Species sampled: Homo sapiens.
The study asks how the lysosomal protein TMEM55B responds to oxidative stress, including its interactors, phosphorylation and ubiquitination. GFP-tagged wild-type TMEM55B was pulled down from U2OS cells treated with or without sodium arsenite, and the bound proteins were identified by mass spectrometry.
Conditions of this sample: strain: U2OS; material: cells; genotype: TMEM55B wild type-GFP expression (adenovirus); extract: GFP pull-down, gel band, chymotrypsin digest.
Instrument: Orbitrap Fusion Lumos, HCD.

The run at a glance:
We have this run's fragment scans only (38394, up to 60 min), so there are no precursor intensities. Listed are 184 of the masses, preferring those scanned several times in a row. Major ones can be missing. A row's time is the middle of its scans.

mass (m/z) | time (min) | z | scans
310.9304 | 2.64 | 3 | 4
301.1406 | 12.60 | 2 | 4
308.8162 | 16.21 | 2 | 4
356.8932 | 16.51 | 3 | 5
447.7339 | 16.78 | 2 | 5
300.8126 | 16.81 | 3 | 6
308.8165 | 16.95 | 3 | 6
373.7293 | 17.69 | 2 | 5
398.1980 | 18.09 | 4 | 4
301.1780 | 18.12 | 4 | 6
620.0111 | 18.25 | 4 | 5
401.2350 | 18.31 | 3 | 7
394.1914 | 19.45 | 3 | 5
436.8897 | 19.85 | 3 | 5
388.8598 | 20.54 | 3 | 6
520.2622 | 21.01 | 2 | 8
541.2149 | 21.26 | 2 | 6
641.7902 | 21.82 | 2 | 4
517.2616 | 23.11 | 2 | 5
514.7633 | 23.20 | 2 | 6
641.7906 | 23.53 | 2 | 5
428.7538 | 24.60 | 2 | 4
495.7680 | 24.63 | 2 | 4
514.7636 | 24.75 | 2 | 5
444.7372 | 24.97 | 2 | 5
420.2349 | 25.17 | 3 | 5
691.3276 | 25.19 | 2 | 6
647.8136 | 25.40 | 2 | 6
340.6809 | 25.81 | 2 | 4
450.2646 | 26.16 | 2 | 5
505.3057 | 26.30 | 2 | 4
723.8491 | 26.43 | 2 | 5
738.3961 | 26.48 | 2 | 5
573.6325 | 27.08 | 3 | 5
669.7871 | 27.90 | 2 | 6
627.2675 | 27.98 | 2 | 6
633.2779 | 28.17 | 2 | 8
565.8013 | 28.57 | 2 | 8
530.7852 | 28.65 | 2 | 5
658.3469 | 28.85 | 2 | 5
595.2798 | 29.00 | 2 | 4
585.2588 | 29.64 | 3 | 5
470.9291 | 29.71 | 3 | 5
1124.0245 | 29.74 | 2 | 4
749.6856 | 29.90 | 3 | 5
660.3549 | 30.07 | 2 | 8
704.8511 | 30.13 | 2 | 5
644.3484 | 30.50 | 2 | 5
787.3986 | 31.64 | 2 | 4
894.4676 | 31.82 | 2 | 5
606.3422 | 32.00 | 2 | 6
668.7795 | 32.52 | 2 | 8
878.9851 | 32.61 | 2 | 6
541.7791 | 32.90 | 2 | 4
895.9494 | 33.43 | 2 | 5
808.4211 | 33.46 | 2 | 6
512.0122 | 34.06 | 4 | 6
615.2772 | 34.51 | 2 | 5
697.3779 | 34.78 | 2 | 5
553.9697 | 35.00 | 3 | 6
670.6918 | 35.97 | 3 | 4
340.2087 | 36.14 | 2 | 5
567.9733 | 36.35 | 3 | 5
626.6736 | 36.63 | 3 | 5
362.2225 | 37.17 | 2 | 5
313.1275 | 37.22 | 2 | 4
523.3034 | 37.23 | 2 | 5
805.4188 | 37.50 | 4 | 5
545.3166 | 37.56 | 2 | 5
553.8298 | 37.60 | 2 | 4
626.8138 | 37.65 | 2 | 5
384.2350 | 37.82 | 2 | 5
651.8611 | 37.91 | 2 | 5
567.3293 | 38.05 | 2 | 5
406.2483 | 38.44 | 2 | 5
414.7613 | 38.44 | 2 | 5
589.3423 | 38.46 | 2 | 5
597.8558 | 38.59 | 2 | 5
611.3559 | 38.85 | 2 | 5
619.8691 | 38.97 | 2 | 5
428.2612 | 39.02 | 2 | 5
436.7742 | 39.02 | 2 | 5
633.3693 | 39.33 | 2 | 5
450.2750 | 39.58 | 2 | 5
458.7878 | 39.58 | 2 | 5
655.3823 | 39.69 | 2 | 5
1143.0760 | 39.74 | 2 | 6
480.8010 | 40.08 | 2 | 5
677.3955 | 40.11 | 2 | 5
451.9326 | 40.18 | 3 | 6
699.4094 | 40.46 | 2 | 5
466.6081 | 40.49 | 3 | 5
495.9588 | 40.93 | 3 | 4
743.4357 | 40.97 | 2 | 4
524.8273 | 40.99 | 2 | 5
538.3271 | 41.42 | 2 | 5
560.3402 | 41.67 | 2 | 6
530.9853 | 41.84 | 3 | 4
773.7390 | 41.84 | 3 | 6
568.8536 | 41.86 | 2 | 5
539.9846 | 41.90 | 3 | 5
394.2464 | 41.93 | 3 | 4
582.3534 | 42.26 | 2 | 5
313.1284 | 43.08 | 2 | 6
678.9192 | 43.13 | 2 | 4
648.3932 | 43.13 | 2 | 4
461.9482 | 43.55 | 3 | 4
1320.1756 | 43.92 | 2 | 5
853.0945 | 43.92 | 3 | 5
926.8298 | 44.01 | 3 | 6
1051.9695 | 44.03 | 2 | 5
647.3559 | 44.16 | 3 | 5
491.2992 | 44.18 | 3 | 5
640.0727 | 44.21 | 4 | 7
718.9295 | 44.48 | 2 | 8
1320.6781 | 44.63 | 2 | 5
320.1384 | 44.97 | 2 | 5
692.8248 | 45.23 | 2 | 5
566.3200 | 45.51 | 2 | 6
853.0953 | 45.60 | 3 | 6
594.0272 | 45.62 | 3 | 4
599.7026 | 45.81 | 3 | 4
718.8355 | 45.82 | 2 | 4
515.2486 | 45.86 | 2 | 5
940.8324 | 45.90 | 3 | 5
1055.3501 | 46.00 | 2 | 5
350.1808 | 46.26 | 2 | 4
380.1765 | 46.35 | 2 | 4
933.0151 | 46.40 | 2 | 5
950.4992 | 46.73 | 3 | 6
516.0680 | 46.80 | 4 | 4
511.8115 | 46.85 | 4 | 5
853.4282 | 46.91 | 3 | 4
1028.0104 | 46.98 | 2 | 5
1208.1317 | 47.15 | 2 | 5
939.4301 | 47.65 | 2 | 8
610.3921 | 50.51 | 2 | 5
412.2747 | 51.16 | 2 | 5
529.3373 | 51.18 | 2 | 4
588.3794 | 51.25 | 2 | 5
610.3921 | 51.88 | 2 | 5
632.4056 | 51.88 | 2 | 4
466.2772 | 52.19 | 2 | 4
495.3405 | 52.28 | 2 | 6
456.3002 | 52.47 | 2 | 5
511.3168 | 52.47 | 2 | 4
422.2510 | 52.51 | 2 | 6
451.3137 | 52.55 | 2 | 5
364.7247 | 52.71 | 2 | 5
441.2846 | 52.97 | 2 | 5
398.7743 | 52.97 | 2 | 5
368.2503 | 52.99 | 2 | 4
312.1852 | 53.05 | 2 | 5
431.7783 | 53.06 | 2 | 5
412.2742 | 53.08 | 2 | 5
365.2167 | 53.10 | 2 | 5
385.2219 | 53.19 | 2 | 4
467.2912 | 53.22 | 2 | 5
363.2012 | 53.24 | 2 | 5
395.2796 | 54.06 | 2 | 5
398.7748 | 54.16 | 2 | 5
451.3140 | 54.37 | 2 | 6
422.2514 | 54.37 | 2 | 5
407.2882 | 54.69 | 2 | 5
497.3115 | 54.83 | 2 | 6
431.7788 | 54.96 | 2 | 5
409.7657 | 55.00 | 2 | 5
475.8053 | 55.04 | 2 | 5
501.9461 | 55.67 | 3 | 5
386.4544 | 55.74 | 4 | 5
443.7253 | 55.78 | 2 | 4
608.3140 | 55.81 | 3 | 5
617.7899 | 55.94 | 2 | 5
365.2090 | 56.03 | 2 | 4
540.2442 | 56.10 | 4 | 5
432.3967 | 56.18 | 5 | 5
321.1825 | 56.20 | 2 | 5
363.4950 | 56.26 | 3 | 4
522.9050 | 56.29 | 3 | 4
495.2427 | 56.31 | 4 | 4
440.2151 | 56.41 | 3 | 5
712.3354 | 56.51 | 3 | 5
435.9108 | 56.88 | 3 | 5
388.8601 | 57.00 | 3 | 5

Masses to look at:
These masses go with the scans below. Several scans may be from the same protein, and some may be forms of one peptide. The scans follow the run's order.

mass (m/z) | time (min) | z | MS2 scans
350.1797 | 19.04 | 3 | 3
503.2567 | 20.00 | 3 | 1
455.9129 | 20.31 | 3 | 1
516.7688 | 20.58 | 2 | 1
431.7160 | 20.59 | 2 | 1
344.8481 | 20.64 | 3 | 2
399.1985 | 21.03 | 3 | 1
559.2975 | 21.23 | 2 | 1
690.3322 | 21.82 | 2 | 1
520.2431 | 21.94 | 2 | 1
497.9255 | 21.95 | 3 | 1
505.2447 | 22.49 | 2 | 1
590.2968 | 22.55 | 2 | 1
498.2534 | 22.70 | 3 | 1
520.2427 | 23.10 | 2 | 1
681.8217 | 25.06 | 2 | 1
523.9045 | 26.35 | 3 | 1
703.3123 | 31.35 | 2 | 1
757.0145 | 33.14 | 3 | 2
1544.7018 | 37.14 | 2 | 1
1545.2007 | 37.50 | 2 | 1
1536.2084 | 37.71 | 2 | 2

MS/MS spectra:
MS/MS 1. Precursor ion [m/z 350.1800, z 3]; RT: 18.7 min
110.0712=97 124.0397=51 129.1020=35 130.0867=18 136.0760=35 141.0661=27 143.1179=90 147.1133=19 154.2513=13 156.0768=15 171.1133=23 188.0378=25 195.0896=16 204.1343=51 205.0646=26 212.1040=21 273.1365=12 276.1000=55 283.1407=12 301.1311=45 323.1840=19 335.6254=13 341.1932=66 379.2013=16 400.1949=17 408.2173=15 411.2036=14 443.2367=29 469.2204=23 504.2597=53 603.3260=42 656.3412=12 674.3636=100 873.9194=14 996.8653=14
Peak annotations: y6 (674.3636), immonium H (110.0712), a2 (143.1179), y3 (341.1932), internal AGM(ox) (276.1000), y4 (504.2597), y2 (204.1343), internal YH (301.1311), y5 (603.3260), immonium Y (136.0760), y1-H2O (129.1020), internal GM(ox) (205.0646), b2 (171.1133), y1 (147.1133), y3-H2O (323.1840), y1-NH3 (130.0867), y7-CH4SO 2+ (379.2013), internal HG (195.0896), y7 2+ (411.2036), internal YH-CO (273.1365)
Suggested sequence: VAGM(ox)AVYHGK
Confidence: 0.99
Protein: E3 ubiquitin-protein ligase NEDD4 (NEDD4, P46934)

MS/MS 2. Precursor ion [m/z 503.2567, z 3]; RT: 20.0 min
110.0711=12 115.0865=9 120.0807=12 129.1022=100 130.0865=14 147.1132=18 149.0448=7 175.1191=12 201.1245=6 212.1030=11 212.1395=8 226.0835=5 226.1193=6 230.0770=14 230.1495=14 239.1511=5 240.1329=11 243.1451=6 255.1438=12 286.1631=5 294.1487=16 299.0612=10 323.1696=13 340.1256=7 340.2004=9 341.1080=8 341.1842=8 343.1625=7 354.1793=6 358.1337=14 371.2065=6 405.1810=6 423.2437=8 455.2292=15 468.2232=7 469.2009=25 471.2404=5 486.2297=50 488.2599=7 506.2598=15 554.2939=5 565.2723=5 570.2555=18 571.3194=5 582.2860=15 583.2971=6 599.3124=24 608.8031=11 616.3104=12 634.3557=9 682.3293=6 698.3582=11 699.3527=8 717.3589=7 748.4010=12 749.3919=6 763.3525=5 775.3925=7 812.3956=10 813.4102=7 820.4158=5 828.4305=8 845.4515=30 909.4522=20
Peak annotations: y1-H2O (129.1022), b4 (486.2297), y7-CH4SO (845.4515), b4-NH3 (469.2009), b5 (599.3124), y7 (909.4522), y1 (147.1132), y4 (570.2555), y2 (294.1487), y4-CH4SO (506.2598), b5-NH3 (582.2860), y7 2+ (455.2292), y2-CH4SO (230.1495), y1-NH3 (130.0865), internal QND (358.1337), y6-CH4SO (748.4010), internal PNKFE (616.3104), b2-H2O 2+ (120.0807), y3 2+ (212.1030), b2-NH3 (240.1329), y5 (698.3582), y6 (812.3956), y5-CH4SO (634.3557), internal PNK (340.2004), b4-H2O (468.2232), internal NDI (343.1625), b3 (371.2065), b3-NH3 (354.1793), y3-H2O (405.1810), a5 (571.3194), b2-H2O (239.1511)
Suggested sequence: KQNDIPNKFEM(ox)K
Confidence: 0.99
Protein: E3 ubiquitin-protein ligase NEDD4 (NEDD4, P46934)

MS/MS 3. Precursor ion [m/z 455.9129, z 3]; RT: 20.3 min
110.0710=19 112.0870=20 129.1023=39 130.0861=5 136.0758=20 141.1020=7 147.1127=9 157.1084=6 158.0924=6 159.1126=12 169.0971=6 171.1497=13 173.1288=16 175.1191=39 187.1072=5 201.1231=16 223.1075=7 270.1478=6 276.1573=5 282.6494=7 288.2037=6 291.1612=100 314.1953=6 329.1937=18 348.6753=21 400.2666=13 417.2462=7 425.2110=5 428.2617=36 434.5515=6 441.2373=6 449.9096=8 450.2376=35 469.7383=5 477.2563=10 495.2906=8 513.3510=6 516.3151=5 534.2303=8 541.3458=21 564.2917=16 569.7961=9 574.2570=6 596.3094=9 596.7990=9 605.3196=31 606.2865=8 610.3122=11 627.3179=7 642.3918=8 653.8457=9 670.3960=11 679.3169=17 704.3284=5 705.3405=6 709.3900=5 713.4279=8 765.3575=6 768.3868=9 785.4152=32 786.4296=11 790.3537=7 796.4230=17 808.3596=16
Peak annotations: y4 2+ (291.1612), y1 (175.1191), b4 (428.2617), precursor-NH3 3+ (450.2376), b7 (785.4152), y10 2+ (605.3196), y5 2+ (348.6753), b5 (541.3458), immonium R-NH3 (112.0870), immonium Y (136.0758), b3 (329.1937), y5-NH3 (679.3169), y6-NH3 (808.3596), internal TV-CO (173.1288), y4-NH3 (564.2917), internal TV (201.1231), a4 (400.2666), y3-NH3 (477.2563), y10-NH3 2+ (596.7990), y9 2+ (569.7961), b10 2+ (596.3094), b7-NH3 (768.3868), precursor-H2O 3+ (449.9096), y4-NH3 2+ (282.6494), y2-NH3 (314.1953), y1-NH3 (158.0924), a5 (513.3510), y1-H2O (157.1084), y7 2+ (469.7383)
Suggested sequence: RATVLEDSYRR
Confidence: 0.99
Protein: E3 ubiquitin-protein ligase NEDD4 (NEDD4, P46934)

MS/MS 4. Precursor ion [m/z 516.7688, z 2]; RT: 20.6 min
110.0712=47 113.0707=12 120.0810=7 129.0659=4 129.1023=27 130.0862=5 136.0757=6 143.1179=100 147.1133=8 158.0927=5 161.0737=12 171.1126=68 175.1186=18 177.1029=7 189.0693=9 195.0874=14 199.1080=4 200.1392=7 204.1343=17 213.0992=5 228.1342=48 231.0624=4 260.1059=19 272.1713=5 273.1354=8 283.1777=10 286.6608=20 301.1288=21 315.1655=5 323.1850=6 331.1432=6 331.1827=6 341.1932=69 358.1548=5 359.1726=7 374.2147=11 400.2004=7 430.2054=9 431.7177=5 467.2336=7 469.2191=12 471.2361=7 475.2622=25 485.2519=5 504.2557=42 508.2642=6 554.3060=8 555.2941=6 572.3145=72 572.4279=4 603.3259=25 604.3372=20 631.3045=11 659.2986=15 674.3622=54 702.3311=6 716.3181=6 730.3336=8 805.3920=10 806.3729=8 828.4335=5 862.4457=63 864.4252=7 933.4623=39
Against scan 1, this peptide measures about 16.00 Da lighter. Shared peaks include scan 1's b2, y1, y2, y3, y4, y5 and y6.
Peak annotations: a2 (143.1179), y3 (341.1932), b2 (171.1126), y6 (674.3622), b3 (228.1342), immonium H (110.0712), y4 (504.2557), y9 (933.4623), y1-H2O (129.1023), y5 (603.3259), internal YH (301.1288), internal AGM (260.1059), y2 (204.1343), internal HG (195.0874), internal GM-CO (161.0737), internal GM (189.0693), internal YH-CO (273.1354), y1 (147.1133), internal VYH (400.2004), a3 (200.1392), b4 (359.1726), y9 2+ (467.2336), internal AVYH (471.2361), internal AGMA (331.1432), y3-H2O (323.1850), immonium Y (136.0757), a4 (331.1827), y8 2+ (431.7177), y1-NH3 (130.0862), internal AG (129.0659)
Suggested sequence: VAGMAVYHGK
Confidence: 0.99
Protein: E3 ubiquitin-protein ligase NEDD4 (NEDD4, P46934)
Probably co-isolated: AKDDDDSDIPTAQR, charge 3, m/z 516.24; its peaks: y1 (175.1186), b3 (315.1655), y3 (374.2147), y4 (475.2622), y5 (572.3145)

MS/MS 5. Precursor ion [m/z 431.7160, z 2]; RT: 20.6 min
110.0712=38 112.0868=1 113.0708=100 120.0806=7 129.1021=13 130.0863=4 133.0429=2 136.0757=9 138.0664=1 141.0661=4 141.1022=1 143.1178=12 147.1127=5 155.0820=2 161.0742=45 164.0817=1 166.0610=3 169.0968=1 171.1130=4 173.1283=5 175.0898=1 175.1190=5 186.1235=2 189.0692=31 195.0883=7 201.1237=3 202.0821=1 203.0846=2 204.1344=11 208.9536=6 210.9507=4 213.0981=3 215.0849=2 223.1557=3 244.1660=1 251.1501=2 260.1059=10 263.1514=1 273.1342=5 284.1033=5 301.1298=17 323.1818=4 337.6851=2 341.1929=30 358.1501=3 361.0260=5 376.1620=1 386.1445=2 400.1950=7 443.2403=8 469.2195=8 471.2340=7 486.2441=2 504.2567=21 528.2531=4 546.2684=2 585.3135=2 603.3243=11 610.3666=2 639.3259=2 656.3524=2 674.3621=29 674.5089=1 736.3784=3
Compared with scan 4, the neutral mass is about 170.11 Da lighter. Recurring here: that scan's y1, y2, y3, y4, y5 and y6. Shifted by that mass: that scan's b4 to 189.0692 (b2 here).
Peak annotations: a2 (161.0742), immonium H (110.0712), b2 (189.0692), y3 (341.1929), y6 (674.3621), y4 (504.2567), internal YH (301.1298), y1-H2O (129.1021), internal AV-CO (143.1178), y5 (603.3243), y2 (204.1344), b3 (260.1059), immonium Y (136.0757), internal HG (195.0883), internal AVYH (471.2340), internal VYH (400.1950), y1 (147.1127), internal YH-CO (273.1342), y3-H2O (323.1818), internal AV (171.1130), y1-NH3 (130.0863), internal YHG (358.1501), y6 2+ (337.6851), internal MA (203.0846), y4-H2O (486.2441), y2-H2O (186.1235), internal MA-CO (175.0898)
Suggested sequence: GMAVYHGK
Confidence: 0.99
Protein: E3 ubiquitin-protein ligase NEDD4 (NEDD4, P46934)

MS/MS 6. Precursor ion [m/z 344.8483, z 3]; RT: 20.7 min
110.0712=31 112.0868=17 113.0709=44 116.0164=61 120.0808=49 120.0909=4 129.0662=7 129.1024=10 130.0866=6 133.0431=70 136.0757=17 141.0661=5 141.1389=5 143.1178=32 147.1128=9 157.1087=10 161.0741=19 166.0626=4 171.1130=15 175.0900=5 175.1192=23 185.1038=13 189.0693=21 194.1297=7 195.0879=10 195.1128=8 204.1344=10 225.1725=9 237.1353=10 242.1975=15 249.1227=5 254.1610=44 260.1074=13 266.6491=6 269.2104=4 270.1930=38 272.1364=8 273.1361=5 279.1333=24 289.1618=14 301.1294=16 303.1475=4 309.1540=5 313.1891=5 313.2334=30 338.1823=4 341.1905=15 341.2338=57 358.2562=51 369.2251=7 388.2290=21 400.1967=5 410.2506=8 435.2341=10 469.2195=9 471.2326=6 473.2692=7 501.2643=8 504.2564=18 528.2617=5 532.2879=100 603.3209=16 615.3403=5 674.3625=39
The same neutral mass as scan 4, in a different charge state and at about the same time. Recurring here: scan 4's b2, y1, y2, y3, y4, y5 and y6.
Peak annotations: y6 (674.3625), a2 (143.1178), immonium H (110.0712), y4 (504.2564), immonium Y (136.0757), y5 (603.3209), b2 (171.1130), y3 (341.1905), y1-H2O (129.1024), y2 (204.1344), y1 (147.1128), y1-NH3 (130.0866)
Suggested sequence: VAGMAVYHGK
Confidence: 0.99
Protein: E3 ubiquitin-protein ligase NEDD4 (NEDD4, P46934)

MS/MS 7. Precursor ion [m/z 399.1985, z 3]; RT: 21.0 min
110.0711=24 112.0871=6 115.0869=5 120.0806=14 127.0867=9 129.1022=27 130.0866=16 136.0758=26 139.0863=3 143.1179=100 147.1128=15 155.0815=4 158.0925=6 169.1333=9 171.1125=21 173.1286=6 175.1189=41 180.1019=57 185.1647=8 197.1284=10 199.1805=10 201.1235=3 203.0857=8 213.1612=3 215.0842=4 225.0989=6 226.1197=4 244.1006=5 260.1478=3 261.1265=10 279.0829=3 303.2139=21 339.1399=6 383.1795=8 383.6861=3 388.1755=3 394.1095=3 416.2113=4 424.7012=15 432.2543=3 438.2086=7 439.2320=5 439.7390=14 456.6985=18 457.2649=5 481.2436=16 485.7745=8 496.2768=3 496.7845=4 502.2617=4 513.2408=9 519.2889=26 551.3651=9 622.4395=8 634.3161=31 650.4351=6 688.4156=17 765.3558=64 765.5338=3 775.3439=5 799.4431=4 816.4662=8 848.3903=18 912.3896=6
Peak annotations: a2 (143.1179), y6 (765.3558), y1 (175.1189), y5 (634.3161), y4 (519.2889), y2 (303.2139), b2 (171.1125), y7-CH4SO (848.3903), y7 2+ (456.6985), y8-CH4SO 2+ (481.2436), y7-CH4SO 2+ (424.7012), internal LM(ox) (261.1265), y8 2+ (513.2408), internal VL-CO (185.1647), y6 2+ (383.1795), y7 (912.3896), y1-NH3 (158.0925), immonium R-NH3 (112.0871), y4-NH3 (502.2617), internal VL (213.1612), y3 (432.2543), y4 2+ (260.1478), internal M(ox)MD (394.1095), internal M(ox)M (279.0829)
Suggested sequence: AVLM(ox)MDSEKR
Confidence: 0.99
Protein: E3 ubiquitin-protein ligase NEDD4 (NEDD4, P46934)

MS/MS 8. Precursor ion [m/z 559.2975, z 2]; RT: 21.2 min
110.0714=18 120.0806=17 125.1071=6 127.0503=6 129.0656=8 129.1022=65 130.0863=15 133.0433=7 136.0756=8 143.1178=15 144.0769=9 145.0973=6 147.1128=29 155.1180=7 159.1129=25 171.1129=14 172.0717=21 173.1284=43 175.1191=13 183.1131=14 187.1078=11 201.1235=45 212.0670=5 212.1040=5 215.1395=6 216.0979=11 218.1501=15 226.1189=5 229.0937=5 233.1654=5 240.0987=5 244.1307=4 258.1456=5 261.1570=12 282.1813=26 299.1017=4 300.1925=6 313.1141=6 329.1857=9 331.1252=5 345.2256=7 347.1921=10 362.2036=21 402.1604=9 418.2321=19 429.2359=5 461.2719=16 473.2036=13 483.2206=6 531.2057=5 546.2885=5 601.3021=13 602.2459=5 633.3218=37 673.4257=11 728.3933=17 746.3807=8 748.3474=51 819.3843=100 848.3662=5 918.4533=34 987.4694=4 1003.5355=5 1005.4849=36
Peak annotations: y1-H2O (129.1022), y1 (147.1128), y3 (362.2036), b2 (172.0717), y4 (461.2719), y1-NH3 (130.0863), y2 (261.1570), y6 (673.4257), a2 (144.0769), b3-NH3 (212.0670), y10 (1003.5355), b3 (229.0937), b4-NH3 (299.1017), y2-NH3 (244.1307)
Suggested sequence: NGGSEIVVTNK
Confidence: 0.99
Protein: E3 ubiquitin-protein ligase NEDD4 (NEDD4, P46934)

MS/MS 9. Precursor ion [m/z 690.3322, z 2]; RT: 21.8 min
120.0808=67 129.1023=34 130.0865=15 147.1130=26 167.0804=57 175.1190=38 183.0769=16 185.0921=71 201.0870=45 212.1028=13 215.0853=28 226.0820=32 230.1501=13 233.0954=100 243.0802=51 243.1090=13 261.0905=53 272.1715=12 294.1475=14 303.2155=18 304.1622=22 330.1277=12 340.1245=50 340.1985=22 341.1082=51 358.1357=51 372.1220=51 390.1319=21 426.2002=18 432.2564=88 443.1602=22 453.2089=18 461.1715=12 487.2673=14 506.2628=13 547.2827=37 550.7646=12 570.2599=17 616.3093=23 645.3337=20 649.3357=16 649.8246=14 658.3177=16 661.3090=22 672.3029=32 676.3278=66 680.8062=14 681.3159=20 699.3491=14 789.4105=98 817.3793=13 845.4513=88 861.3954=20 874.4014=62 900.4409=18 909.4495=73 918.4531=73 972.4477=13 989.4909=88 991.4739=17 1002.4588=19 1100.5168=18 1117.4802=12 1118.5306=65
Relative to scan 2, this peptide measures about 128.10 Da lighter. Shared peaks include that scan's y1, y2, y4 and y7. Shifted by that mass: that scan's b3 to 243.1090 (b2 here), b4 to 358.1357 (b3 here).
Peak annotations: y7-CH4SO (845.4513), y7 (909.4495), immonium F (120.0808), b3-NH3 (341.1082), b3 (358.1357), b3-H2O (340.1245), y1-H2O (129.1023), b2-NH3 (226.0820), y1 (147.1130), internal PNKFE (616.3093), internal PNK (340.1985), b4-H2O (453.2089), y4 (570.2599), y1-NH3 (130.0865), internal PNKF (487.2673), y2 (294.1475), y2-CH4SO (230.1501), b2 (243.1090), y4-CH4SO (506.2628)
Suggested sequence: QNDIPNKFEM(ox)K
Confidence: 0.99
Protein: E3 ubiquitin-protein ligase NEDD4 (NEDD4, P46934)
Probably co-isolated: EMEAELEDERK, charge 2, m/z 689.81; its peaks: b2 (261.0905), y2 (303.2155), b3 (390.1319), y3 (432.2564), b4 (461.1715), y4 (547.2827), y5 (676.3278), y6 (789.4105), y7 (918.4531), y8 (989.4909), y9 (1118.5306)

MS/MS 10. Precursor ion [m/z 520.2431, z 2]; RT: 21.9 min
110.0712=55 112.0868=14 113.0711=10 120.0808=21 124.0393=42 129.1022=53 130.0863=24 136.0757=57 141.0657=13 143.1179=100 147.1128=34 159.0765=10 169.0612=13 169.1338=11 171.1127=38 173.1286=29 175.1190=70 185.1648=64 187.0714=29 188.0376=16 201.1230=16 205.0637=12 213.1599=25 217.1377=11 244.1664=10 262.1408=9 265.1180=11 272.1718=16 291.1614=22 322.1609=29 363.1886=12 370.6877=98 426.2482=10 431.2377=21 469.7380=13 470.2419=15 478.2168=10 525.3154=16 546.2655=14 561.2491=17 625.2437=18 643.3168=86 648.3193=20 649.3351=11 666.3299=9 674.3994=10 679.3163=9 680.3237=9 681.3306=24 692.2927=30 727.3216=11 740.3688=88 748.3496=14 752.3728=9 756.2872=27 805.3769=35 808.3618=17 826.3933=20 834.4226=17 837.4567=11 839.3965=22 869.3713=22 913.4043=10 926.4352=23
Relative to scan 7, this peptide measures about 156.10 Da lighter. Shared peaks include that scan's b2. Shifted by that mass: scan 7's y2 to 147.1128 (y1 here), y4 to 363.1886 (y3 here), y5 to 478.2168 (y4 here), y7 to 756.2872 (y6 here).
Peak annotations: a2 (143.1179), y1-H2O (129.1022), b2 (171.1127), y7-CH4SO (805.3769), y1 (147.1128), y6-CH4SO (692.2927), y6 (756.2872), y1-NH3 (130.0863), y7 (869.3713), y5 (625.2437), y5-CH4SO (561.2491), y3 (363.1886), y4 (478.2168)
Suggested sequence: AVLMM(ox)DSEK
Confidence: 0.90
Alternatives: AVLM(ox)MDSEK (0.05)
The site of the modification is ambiguous.
Protein: E3 ubiquitin-protein ligase NEDD4 (NEDD4, P46934)
Probably co-isolated: EGIPPDQQR, charge 2, m/z 520.26; its peaks: y1 (175.1190), b2 (187.0714), y3 (431.2377), y4 (546.2655), y5 (643.3168), y6 (740.3688)

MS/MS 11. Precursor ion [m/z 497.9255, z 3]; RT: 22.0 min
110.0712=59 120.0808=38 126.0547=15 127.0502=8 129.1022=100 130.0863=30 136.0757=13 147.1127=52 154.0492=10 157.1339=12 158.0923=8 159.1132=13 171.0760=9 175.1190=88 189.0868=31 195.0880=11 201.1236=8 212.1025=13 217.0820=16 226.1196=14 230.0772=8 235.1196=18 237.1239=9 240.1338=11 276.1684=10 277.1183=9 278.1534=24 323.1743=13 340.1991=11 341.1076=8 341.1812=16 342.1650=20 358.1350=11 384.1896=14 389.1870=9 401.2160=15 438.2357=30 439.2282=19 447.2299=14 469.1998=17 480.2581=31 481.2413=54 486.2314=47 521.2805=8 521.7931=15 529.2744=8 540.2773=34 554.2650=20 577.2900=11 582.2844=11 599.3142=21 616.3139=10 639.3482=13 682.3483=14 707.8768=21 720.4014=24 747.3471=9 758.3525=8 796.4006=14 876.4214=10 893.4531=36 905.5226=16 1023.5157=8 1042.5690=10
Relative to scan 2, this peptide measures about 15.99 Da lighter. Shared peaks include scan 2's b4, b5 and y1. Moved by the same mass, divided by the ion's charge: scan 2's y2 to 278.1534, y4 to 554.2650, y6 to 796.4006, y7 to 893.4531, y7 2+ to 447.2299.
Peak annotations: y1-H2O (129.1022), y1 (147.1127), b4 (486.2314), b2-H2O 2+ (120.0808), y7 (893.4531), y1-NH3 (130.0863), y2 (278.1534), b5 (599.3142), y4 (554.2650), b4-NH3 (469.1998), y6 (796.4006), y7 2+ (447.2299), b2-NH3 (240.1338), internal PNK (340.1991), b5-NH3 (582.2844), internal QND (358.1350), y7-NH3 (876.4214), internal PNKFEM (747.3471), y3-H2O (389.1870)
Suggested sequence: KQNDIPNKFEMK
Confidence: 0.99
Protein: E3 ubiquitin-protein ligase NEDD4 (NEDD4, P46934)
Probably co-isolated: ATAPHPAVHSPSAEVTYTR, charge 4, m/z 498.75; its peaks: y1 (175.1190), y2 (276.1684), b4 (341.1812), y3 (439.2282), y4 (540.2773), y5 (639.3482), y9 (1023.5157)

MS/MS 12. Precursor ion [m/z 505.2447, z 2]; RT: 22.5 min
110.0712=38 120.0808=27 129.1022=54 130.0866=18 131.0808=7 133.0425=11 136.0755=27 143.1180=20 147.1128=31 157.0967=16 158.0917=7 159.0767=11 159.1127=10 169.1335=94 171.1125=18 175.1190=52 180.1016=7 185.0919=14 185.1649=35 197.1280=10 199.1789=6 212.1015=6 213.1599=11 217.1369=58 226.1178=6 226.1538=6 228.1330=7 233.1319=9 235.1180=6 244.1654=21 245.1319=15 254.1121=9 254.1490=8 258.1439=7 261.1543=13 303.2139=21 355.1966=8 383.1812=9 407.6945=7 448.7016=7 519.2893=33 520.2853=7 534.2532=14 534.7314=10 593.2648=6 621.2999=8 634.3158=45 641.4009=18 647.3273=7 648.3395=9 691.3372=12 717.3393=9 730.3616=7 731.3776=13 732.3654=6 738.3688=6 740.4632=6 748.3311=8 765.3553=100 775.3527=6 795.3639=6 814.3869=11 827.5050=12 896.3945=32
Against scan 7, the neutral mass is about 186.10 Da lighter. Shared peaks include that scan's y1, y2, y4, y5, y6 and y6 2+.
Peak annotations: y6 (765.3553), a2 (217.1369), y1 (175.1190), y5 (634.3158), y4 (519.2893), y7 (896.3945), y2 (303.2139), b2 (245.1319), y6 2+ (383.1812), y6-NH3 (748.3311), y7 2+ (448.7016), y1-NH3 (158.0917)
Suggested sequence: LMMDSEKR
Confidence: 0.99
Protein: E3 ubiquitin-protein ligase NEDD4 (NEDD4, P46934)

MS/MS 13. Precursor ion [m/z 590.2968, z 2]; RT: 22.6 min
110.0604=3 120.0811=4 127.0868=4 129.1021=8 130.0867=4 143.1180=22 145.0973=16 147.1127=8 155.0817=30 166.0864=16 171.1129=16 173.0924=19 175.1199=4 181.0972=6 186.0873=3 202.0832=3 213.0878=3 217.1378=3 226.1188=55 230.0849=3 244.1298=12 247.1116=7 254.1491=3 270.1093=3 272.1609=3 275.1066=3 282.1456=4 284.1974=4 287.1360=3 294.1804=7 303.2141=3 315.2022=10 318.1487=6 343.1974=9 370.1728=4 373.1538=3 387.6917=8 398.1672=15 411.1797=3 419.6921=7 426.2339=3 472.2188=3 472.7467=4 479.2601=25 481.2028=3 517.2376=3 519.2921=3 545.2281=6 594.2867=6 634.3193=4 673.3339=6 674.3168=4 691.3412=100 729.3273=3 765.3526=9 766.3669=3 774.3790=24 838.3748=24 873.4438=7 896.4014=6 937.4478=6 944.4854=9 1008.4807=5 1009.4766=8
Relative to scan 7, the neutral mass is about 15.99 Da lighter. Shared peaks include scan 7's b2, y1, y2, y4, y5 and y6. Moved by the same mass: that scan's y7 to 896.4014.
Peak annotations: a2 (143.1180), b2 (171.1129), y6 (765.3526), y8 (1009.4766), y7 (896.4014), y1 (175.1199), b3 (284.1974), y5 (634.3193), y2 (303.2141), y4 (519.2921)
Suggested sequence: AVLMMDSEKR
Confidence: 0.90
Protein: E3 ubiquitin-protein ligase NEDD4 (NEDD4, P46934)
Probably co-isolated: ATAVM(ox)PDGQFK, charge 2, m/z 590.79; its peaks: y1 (147.1127), b2 (173.0924), b3 (244.1298), y2 (294.1804), b4 (343.1974), y4 (479.2601), y5 (594.2867), y6 (691.3412), y7 (838.3748), y8 (937.4478), y9 (1008.4807)

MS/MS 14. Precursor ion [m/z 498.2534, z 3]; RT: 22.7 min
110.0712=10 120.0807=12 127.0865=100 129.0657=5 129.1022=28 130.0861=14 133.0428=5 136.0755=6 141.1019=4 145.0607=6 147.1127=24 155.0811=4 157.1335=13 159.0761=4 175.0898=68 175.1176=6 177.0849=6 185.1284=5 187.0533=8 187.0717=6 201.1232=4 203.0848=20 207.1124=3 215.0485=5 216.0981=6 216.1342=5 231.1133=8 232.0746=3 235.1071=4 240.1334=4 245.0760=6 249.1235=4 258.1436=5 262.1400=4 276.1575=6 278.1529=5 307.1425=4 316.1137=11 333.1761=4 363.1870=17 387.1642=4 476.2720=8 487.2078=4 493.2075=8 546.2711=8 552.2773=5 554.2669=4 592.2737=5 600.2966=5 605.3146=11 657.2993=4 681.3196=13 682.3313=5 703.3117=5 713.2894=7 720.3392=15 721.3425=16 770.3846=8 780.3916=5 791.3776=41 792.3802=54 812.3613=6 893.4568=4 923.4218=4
Against scan 11, this peptide measures about 0.98 Da heavier. Shared peaks include scan 11's y1, y2, y4 and y7. Shifted by that mass: scan 11's b4 to 487.2078, b5 to 600.2966.
Peak annotations: y1-H2O (129.1022), y1 (147.1127), y1-NH3 (130.0861), b2-H2O 2+ (120.0807), y2 (278.1529), y9-H2O 2+ (552.2773), b5 (600.2966), b2-NH3 (240.1334), b4 (487.2078), y7 (893.4568), b4-H2O 2+ (235.1071), y4 (554.2669), y5-NH3 2+ (333.1761)
Suggested sequence: KQN(deam)DIPNKFEMK
Confidence: 0.50
Alternatives: KQ(deam)NDIPNKFEMK (0.25)
The site of the modification is ambiguous.
Protein: E3 ubiquitin-protein ligase NEDD4 (NEDD4, P46934), if the peptide is right

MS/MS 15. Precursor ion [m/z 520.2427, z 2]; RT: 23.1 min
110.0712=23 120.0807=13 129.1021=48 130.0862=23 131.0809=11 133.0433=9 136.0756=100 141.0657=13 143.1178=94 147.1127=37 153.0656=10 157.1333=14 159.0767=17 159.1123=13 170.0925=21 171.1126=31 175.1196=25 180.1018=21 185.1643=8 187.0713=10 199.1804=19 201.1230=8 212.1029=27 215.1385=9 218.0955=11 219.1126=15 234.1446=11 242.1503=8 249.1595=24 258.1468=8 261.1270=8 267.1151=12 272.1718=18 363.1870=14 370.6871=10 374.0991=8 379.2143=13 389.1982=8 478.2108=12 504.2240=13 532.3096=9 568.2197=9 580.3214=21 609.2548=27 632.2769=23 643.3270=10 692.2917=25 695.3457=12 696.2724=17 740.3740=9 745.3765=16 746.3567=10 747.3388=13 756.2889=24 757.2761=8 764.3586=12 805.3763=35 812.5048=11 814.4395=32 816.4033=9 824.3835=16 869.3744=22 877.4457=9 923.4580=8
The same precursor as scan 10. A modification may sit on another residue here, which would move the fragments between the two sites. The peaks in common include that scan's b2, y1, y3, y4, y6 and y7.
Peak annotations: a2 (143.1178), y1-H2O (129.1021), y1 (147.1127), y7-CH4SO (805.3763), b2 (171.1126), y5 (609.2548), y6-CH4SO (692.2917), y6 (756.2889), y1-NH3 (130.0862), y7 (869.3744), y3 (363.1870), y4 (478.2108), y2-H2O (258.1468)
Suggested sequence: AVLM(ox)MDSEK
Confidence: 0.95
Protein: E3 ubiquitin-protein ligase NEDD4 (NEDD4, P46934)

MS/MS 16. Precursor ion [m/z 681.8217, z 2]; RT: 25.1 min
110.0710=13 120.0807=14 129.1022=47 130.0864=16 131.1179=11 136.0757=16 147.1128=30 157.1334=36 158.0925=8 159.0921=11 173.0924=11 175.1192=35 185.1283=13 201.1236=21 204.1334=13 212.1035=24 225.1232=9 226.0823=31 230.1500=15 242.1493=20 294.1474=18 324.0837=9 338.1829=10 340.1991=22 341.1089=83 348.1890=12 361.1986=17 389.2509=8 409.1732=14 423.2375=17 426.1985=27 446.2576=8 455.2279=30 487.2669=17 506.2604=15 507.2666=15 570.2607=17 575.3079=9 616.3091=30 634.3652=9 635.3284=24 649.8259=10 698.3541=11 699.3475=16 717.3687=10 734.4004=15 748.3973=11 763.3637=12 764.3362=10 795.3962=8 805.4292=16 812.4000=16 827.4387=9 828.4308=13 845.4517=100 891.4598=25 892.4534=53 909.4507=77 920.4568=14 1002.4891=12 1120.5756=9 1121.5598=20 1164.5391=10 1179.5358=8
Compared with scan 9, this peptide measures about 17.02 Da lighter. Shared peaks include scan 9's y1, y2, y4 and y7. Shifted by that mass: scan 9's b2 to 226.0823, b3 to 341.1089.
Peak annotations: y7-CH4SO (845.4517), b3 (341.1089), y7 (909.4507), y1-H2O (129.1022), b2 (226.0823), internal PNKFE (616.3091), y1 (147.1128), y7 2+ (455.2279), internal PNK (340.1991), y2 (294.1474), internal PNKF (487.2669), y4 (570.2607), y1-NH3 (130.0864), y6 (812.4000), y2-CH4SO (230.1500), y4-CH4SO (506.2604), immonium F (120.0807), y6-CH4SO (748.3973), y5 (698.3541), precursor-CH4SO 2+ (649.8259), b3-NH3 (324.0837)
Suggested sequence: (pyro)-QNDIPNKFEM(ox)K
Confidence: 0.99
Protein: E3 ubiquitin-protein ligase NEDD4 (NEDD4, P46934)

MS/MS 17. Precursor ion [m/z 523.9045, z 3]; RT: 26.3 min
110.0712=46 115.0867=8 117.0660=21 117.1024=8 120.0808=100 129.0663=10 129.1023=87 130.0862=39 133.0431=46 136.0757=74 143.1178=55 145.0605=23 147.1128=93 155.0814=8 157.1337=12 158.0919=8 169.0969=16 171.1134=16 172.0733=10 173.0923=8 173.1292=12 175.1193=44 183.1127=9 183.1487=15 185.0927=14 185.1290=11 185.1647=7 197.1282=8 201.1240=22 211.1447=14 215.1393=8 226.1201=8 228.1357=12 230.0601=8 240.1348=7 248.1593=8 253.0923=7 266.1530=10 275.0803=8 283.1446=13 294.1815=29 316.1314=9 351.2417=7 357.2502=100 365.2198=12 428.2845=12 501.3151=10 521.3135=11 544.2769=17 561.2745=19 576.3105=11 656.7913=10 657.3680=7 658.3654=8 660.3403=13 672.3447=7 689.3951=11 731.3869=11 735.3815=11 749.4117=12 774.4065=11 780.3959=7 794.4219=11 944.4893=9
Peak annotations: immonium F (120.0808), y1 (147.1128), y1-H2O (129.1023), immonium Y (136.0757), immonium H (110.0712), immonium C(cam) (133.0431), y1-NH3 (130.0862), y2 (294.1815), b2 (145.0605), a2 (117.0660), y4 (544.2769), y6 (794.4219), y10 2+ (656.7913), y5 (657.3680), b3-H2O (240.1348)
Suggested sequence: SGLC(cam)NEDHLSYFK
Confidence: 0.99
Protein: E3 ubiquitin-protein ligase NEDD4 (NEDD4, P46934)

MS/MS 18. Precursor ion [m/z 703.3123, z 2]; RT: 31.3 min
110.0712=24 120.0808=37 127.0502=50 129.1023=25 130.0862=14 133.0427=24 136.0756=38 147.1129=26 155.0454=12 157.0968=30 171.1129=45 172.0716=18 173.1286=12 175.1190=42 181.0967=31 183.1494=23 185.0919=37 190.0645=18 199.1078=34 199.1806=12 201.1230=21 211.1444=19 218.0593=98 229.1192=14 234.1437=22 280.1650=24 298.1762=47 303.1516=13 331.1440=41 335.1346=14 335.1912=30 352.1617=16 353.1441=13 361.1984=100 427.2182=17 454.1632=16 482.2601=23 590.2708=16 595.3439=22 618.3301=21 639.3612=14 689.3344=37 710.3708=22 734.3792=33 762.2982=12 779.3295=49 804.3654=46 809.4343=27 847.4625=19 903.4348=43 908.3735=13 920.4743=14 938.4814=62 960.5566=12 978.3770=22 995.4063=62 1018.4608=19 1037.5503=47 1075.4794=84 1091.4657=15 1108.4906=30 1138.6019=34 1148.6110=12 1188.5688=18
Peak annotations: y2 (361.1984), b2 (218.0593), y9 (1075.4794), y6 (804.3654), y7 (903.4348), y1 (175.1190), b3 (331.1440), y5 (689.3344), a1 (133.0427), y8 (1018.4608), a2 (190.0645), y10 (1188.5688), y4 (590.2708), a3 (303.1516)
Suggested sequence: C(cam)GLGDVDVNDWR
Confidence: 0.99
Protein: E3 ubiquitin-protein ligase NEDD4 (NEDD4, P46934) (or a close relative)

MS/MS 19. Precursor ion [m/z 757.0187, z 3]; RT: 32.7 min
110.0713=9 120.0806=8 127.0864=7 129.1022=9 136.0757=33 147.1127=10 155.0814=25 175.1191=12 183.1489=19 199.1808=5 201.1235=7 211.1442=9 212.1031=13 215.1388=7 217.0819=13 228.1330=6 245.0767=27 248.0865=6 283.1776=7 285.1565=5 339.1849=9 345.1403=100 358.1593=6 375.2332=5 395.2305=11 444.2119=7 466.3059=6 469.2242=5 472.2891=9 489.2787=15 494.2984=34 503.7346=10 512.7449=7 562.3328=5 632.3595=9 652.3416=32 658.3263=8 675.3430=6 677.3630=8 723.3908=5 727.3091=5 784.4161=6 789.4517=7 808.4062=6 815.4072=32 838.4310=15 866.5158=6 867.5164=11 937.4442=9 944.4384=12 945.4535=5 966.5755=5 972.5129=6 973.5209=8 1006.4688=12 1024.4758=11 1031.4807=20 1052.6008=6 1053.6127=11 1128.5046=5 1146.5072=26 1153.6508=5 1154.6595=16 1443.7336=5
Peak annotations: immonium Y (136.0757), y6 (815.4072), y5 (652.3416), y9 (1146.5072), y8 (1031.4807), a2 (183.1489), y4 (489.2787), y1 (175.1191), y7 (944.4384), b9-H2O (1006.4688), b9 (1024.4758), b9-H2O 2+ (503.7346), b8 (937.4442), b2 (211.1442), immonium H (110.0713), b6 2+ (339.1849), b6 (677.3630), b9 2+ (512.7449), b7 (808.4062), b8 2+ (469.2242), y3 (375.2332), b5 (562.3328), y9-H2O (1128.5046)
Suggested sequence: PITLHDMESVDSEYYNSLR
Confidence: 0.99
Protein: E3 ubiquitin-protein ligase NEDD4 (NEDD4, P46934)

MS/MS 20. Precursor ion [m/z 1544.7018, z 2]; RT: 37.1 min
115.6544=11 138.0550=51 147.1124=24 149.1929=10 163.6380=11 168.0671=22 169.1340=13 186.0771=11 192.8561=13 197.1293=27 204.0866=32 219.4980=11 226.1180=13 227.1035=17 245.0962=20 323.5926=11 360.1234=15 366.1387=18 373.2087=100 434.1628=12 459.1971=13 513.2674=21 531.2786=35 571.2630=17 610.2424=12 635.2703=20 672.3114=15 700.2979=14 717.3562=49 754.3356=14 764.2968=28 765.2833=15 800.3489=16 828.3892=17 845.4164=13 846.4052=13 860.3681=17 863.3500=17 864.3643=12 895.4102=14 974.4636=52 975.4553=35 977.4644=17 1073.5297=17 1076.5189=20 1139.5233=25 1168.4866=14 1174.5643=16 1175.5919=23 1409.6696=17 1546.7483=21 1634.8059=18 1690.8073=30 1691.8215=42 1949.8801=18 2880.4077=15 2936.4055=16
Peak annotations: y3 (373.2087), y8 (974.4636), y6 (717.3562), y15 13C (1691.8215), y5 (531.2786), b9 (975.4553), y15 (1690.8073), b2 (197.1293), y1 (147.1124), y5-H2O (513.2674), y18 (1949.8801), y9 (1073.5297), y7-NH3 (828.3892), y10 (1174.5643), y7 (845.4164), a2 (169.1340)
Suggested sequence: VPM(ox)NGFAELYGSN(deam)GPQSFTVEQWGTPEK isolated at M+1
Confidence: 0.65
Alternatives: VPM(ox)N(deam)GFAELYGSNGPQSFTVEQWGTPEK isolated at M+1 (0.20)
Protein: E3 ubiquitin-protein ligase NEDD4 (NEDD4, P46934)

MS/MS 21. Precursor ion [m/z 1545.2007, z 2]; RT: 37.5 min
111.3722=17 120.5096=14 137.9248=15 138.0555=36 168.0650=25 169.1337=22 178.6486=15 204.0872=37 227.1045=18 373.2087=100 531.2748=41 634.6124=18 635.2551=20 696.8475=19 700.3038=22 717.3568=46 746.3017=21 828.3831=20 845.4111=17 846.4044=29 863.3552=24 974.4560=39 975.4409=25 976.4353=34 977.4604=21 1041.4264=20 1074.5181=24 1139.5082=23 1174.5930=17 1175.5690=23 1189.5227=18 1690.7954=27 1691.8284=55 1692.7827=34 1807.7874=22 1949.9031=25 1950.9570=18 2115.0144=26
Peak annotations: y3 (373.2087), y6 (717.3568), y5 (531.2748), y8 (974.4560), b9 (976.4353), y15 (1690.7954), b8 (863.3552), b10 (1139.5082), a2 (169.1337), y7-NH3 (828.3831), y7 (845.4111), y10 (1174.5930)
Suggested sequence: VPM(ox)N(deam)GFAELYGSNGPQSFTVEQWGTPEK isolated at M+2
Confidence: 0.90
Protein: E3 ubiquitin-protein ligase NEDD4 (NEDD4, P46934)

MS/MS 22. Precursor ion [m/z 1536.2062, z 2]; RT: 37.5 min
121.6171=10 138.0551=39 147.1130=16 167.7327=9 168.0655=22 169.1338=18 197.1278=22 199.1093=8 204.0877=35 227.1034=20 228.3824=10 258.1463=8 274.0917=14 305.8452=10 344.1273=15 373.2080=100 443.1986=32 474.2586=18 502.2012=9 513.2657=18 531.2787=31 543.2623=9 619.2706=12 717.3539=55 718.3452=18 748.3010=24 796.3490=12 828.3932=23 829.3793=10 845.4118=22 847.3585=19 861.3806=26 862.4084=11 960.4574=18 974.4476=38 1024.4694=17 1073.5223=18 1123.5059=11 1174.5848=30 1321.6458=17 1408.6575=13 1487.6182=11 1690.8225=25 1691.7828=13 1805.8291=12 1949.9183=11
Peak annotations: y3 (373.2080), y6 (717.3539), y8 (974.4476), b4 (443.1986), y5 (531.2787), y10 (1174.5848), y15 (1690.8225), y7-NH3 (828.3932), y7 (845.4118), b2 (197.1278), internal PE (227.1034), b8 (847.3585), b9 (960.4574), y9 (1073.5223), y4 (474.2586), y5-H2O (513.2657), a2 (169.1338), y11 (1321.6458), y1 (147.1130), internal PMN(deam) (344.1273), y12 (1408.6575), b10 (1123.5059), internal TP (199.1093), y2-H2O (258.1463)
Suggested sequence: VPMN(deam)GFAELYGSNGPQSFTVEQWGTPEK
Confidence: 0.95
Protein: E3 ubiquitin-protein ligase NEDD4 (NEDD4, P46934)

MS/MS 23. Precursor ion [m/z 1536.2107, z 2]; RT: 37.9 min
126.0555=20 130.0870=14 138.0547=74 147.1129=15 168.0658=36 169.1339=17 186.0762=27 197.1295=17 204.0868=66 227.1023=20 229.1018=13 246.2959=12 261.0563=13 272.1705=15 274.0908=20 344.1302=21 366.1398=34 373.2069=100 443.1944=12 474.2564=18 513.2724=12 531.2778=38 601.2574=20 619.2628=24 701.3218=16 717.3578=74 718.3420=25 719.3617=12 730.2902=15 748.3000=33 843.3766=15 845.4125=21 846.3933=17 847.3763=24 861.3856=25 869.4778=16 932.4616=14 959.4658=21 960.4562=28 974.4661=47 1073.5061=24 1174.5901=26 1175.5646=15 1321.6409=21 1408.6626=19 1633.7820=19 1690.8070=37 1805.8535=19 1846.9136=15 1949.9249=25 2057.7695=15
Peak annotations: y3 (373.2069), y6 (717.3578), y8 (974.4661), y5 (531.2778), y15 (1690.8070), b9 (960.4562), y10 (1174.5901), b8 (847.3763), y9 (1073.5061), y7 (845.4125), y11 (1321.6409), internal PMN(deam) (344.1302), internal PE (227.1023), y12 (1408.6626), y14 (1633.7820), y4 (474.2564), a2 (169.1339), b2 (197.1295), y1 (147.1129), a9 (932.4616), y1-NH3 (130.0870), internal PM (229.1018), y5-H2O (513.2724), b4 (443.1944)
Suggested sequence: VPMN(deam)GFAELYGSNGPQSFTVEQWGTPEK
Confidence: 0.45
Alternatives: VPMNGFAELYGSN(deam)GPQSFTVEQWGTPEK (0.45)
Protein: E3 ubiquitin-protein ligase NEDD4 (NEDD4, P46934)

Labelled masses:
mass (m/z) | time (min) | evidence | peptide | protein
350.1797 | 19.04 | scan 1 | VAGM(ox)AVYHGK | NEDD4
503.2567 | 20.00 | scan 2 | KQNDIPNKFEM(ox)K | NEDD4
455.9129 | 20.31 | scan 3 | RATVLEDSYRR | NEDD4
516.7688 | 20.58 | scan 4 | VAGMAVYHGK | NEDD4
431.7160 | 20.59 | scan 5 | GMAVYHGK | NEDD4
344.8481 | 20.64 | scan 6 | VAGMAVYHGK | NEDD4
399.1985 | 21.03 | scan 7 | AVLM(ox)MDSEKR | NEDD4
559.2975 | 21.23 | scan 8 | NGGSEIVVTNK | NEDD4
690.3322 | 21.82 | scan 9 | QNDIPNKFEM(ox)K | NEDD4
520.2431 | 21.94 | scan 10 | AVLMM(ox)DSEK (site uncertain) | NEDD4
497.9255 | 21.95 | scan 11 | KQNDIPNKFEMK | NEDD4
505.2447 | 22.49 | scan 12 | LMMDSEKR | NEDD4
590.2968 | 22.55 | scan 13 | AVLMMDSEKR | NEDD4
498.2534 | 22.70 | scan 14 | KQN(deam)DIPNKFEMK (uncertain) | NEDD4, if the peptide is right
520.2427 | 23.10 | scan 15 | AVLM(ox)MDSEK | NEDD4
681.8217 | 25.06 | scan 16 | (pyro)-QNDIPNKFEM(ox)K | NEDD4
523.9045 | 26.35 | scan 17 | SGLC(cam)NEDHLSYFK | NEDD4
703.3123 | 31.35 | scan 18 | C(cam)GLGDVDVNDWR | NEDD4 (or a close relative)
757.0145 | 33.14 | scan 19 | PITLHDMESVDSEYYNSLR | NEDD4
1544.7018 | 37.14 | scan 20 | VPM(ox)NGFAELYGSN(deam)GPQSFTVEQWGTPEK isolated at M+1 (uncertain) | NEDD4
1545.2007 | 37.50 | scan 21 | VPM(ox)N(deam)GFAELYGSNGPQSFTVEQWGTPEK isolated at M+2 | NEDD4
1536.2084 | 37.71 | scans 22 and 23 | VPMN(deam)GFAELYGSNGPQSFTVEQWGTPEK | NEDD4

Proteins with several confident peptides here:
- Scans 1, 2, 3, 4, 5, 6, 7, 8, 9, 10, 11, 12, 13, 15, 16, 17, 18, 19, 20, 21, 22 and 23: 13 peptides of E3 ubiquitin-protein ligase NEDD4 (NEDD4, P46934). These scans cover residues 954-965, 968-978, 1043-1055, 1060-1069, 1087-1105, 1136-1146, 1197-1208, 1230-1239 and 1252-1279 of its 1319 residues. 1 of the peptides could also come from a close relative. Scan 14 may belong here too.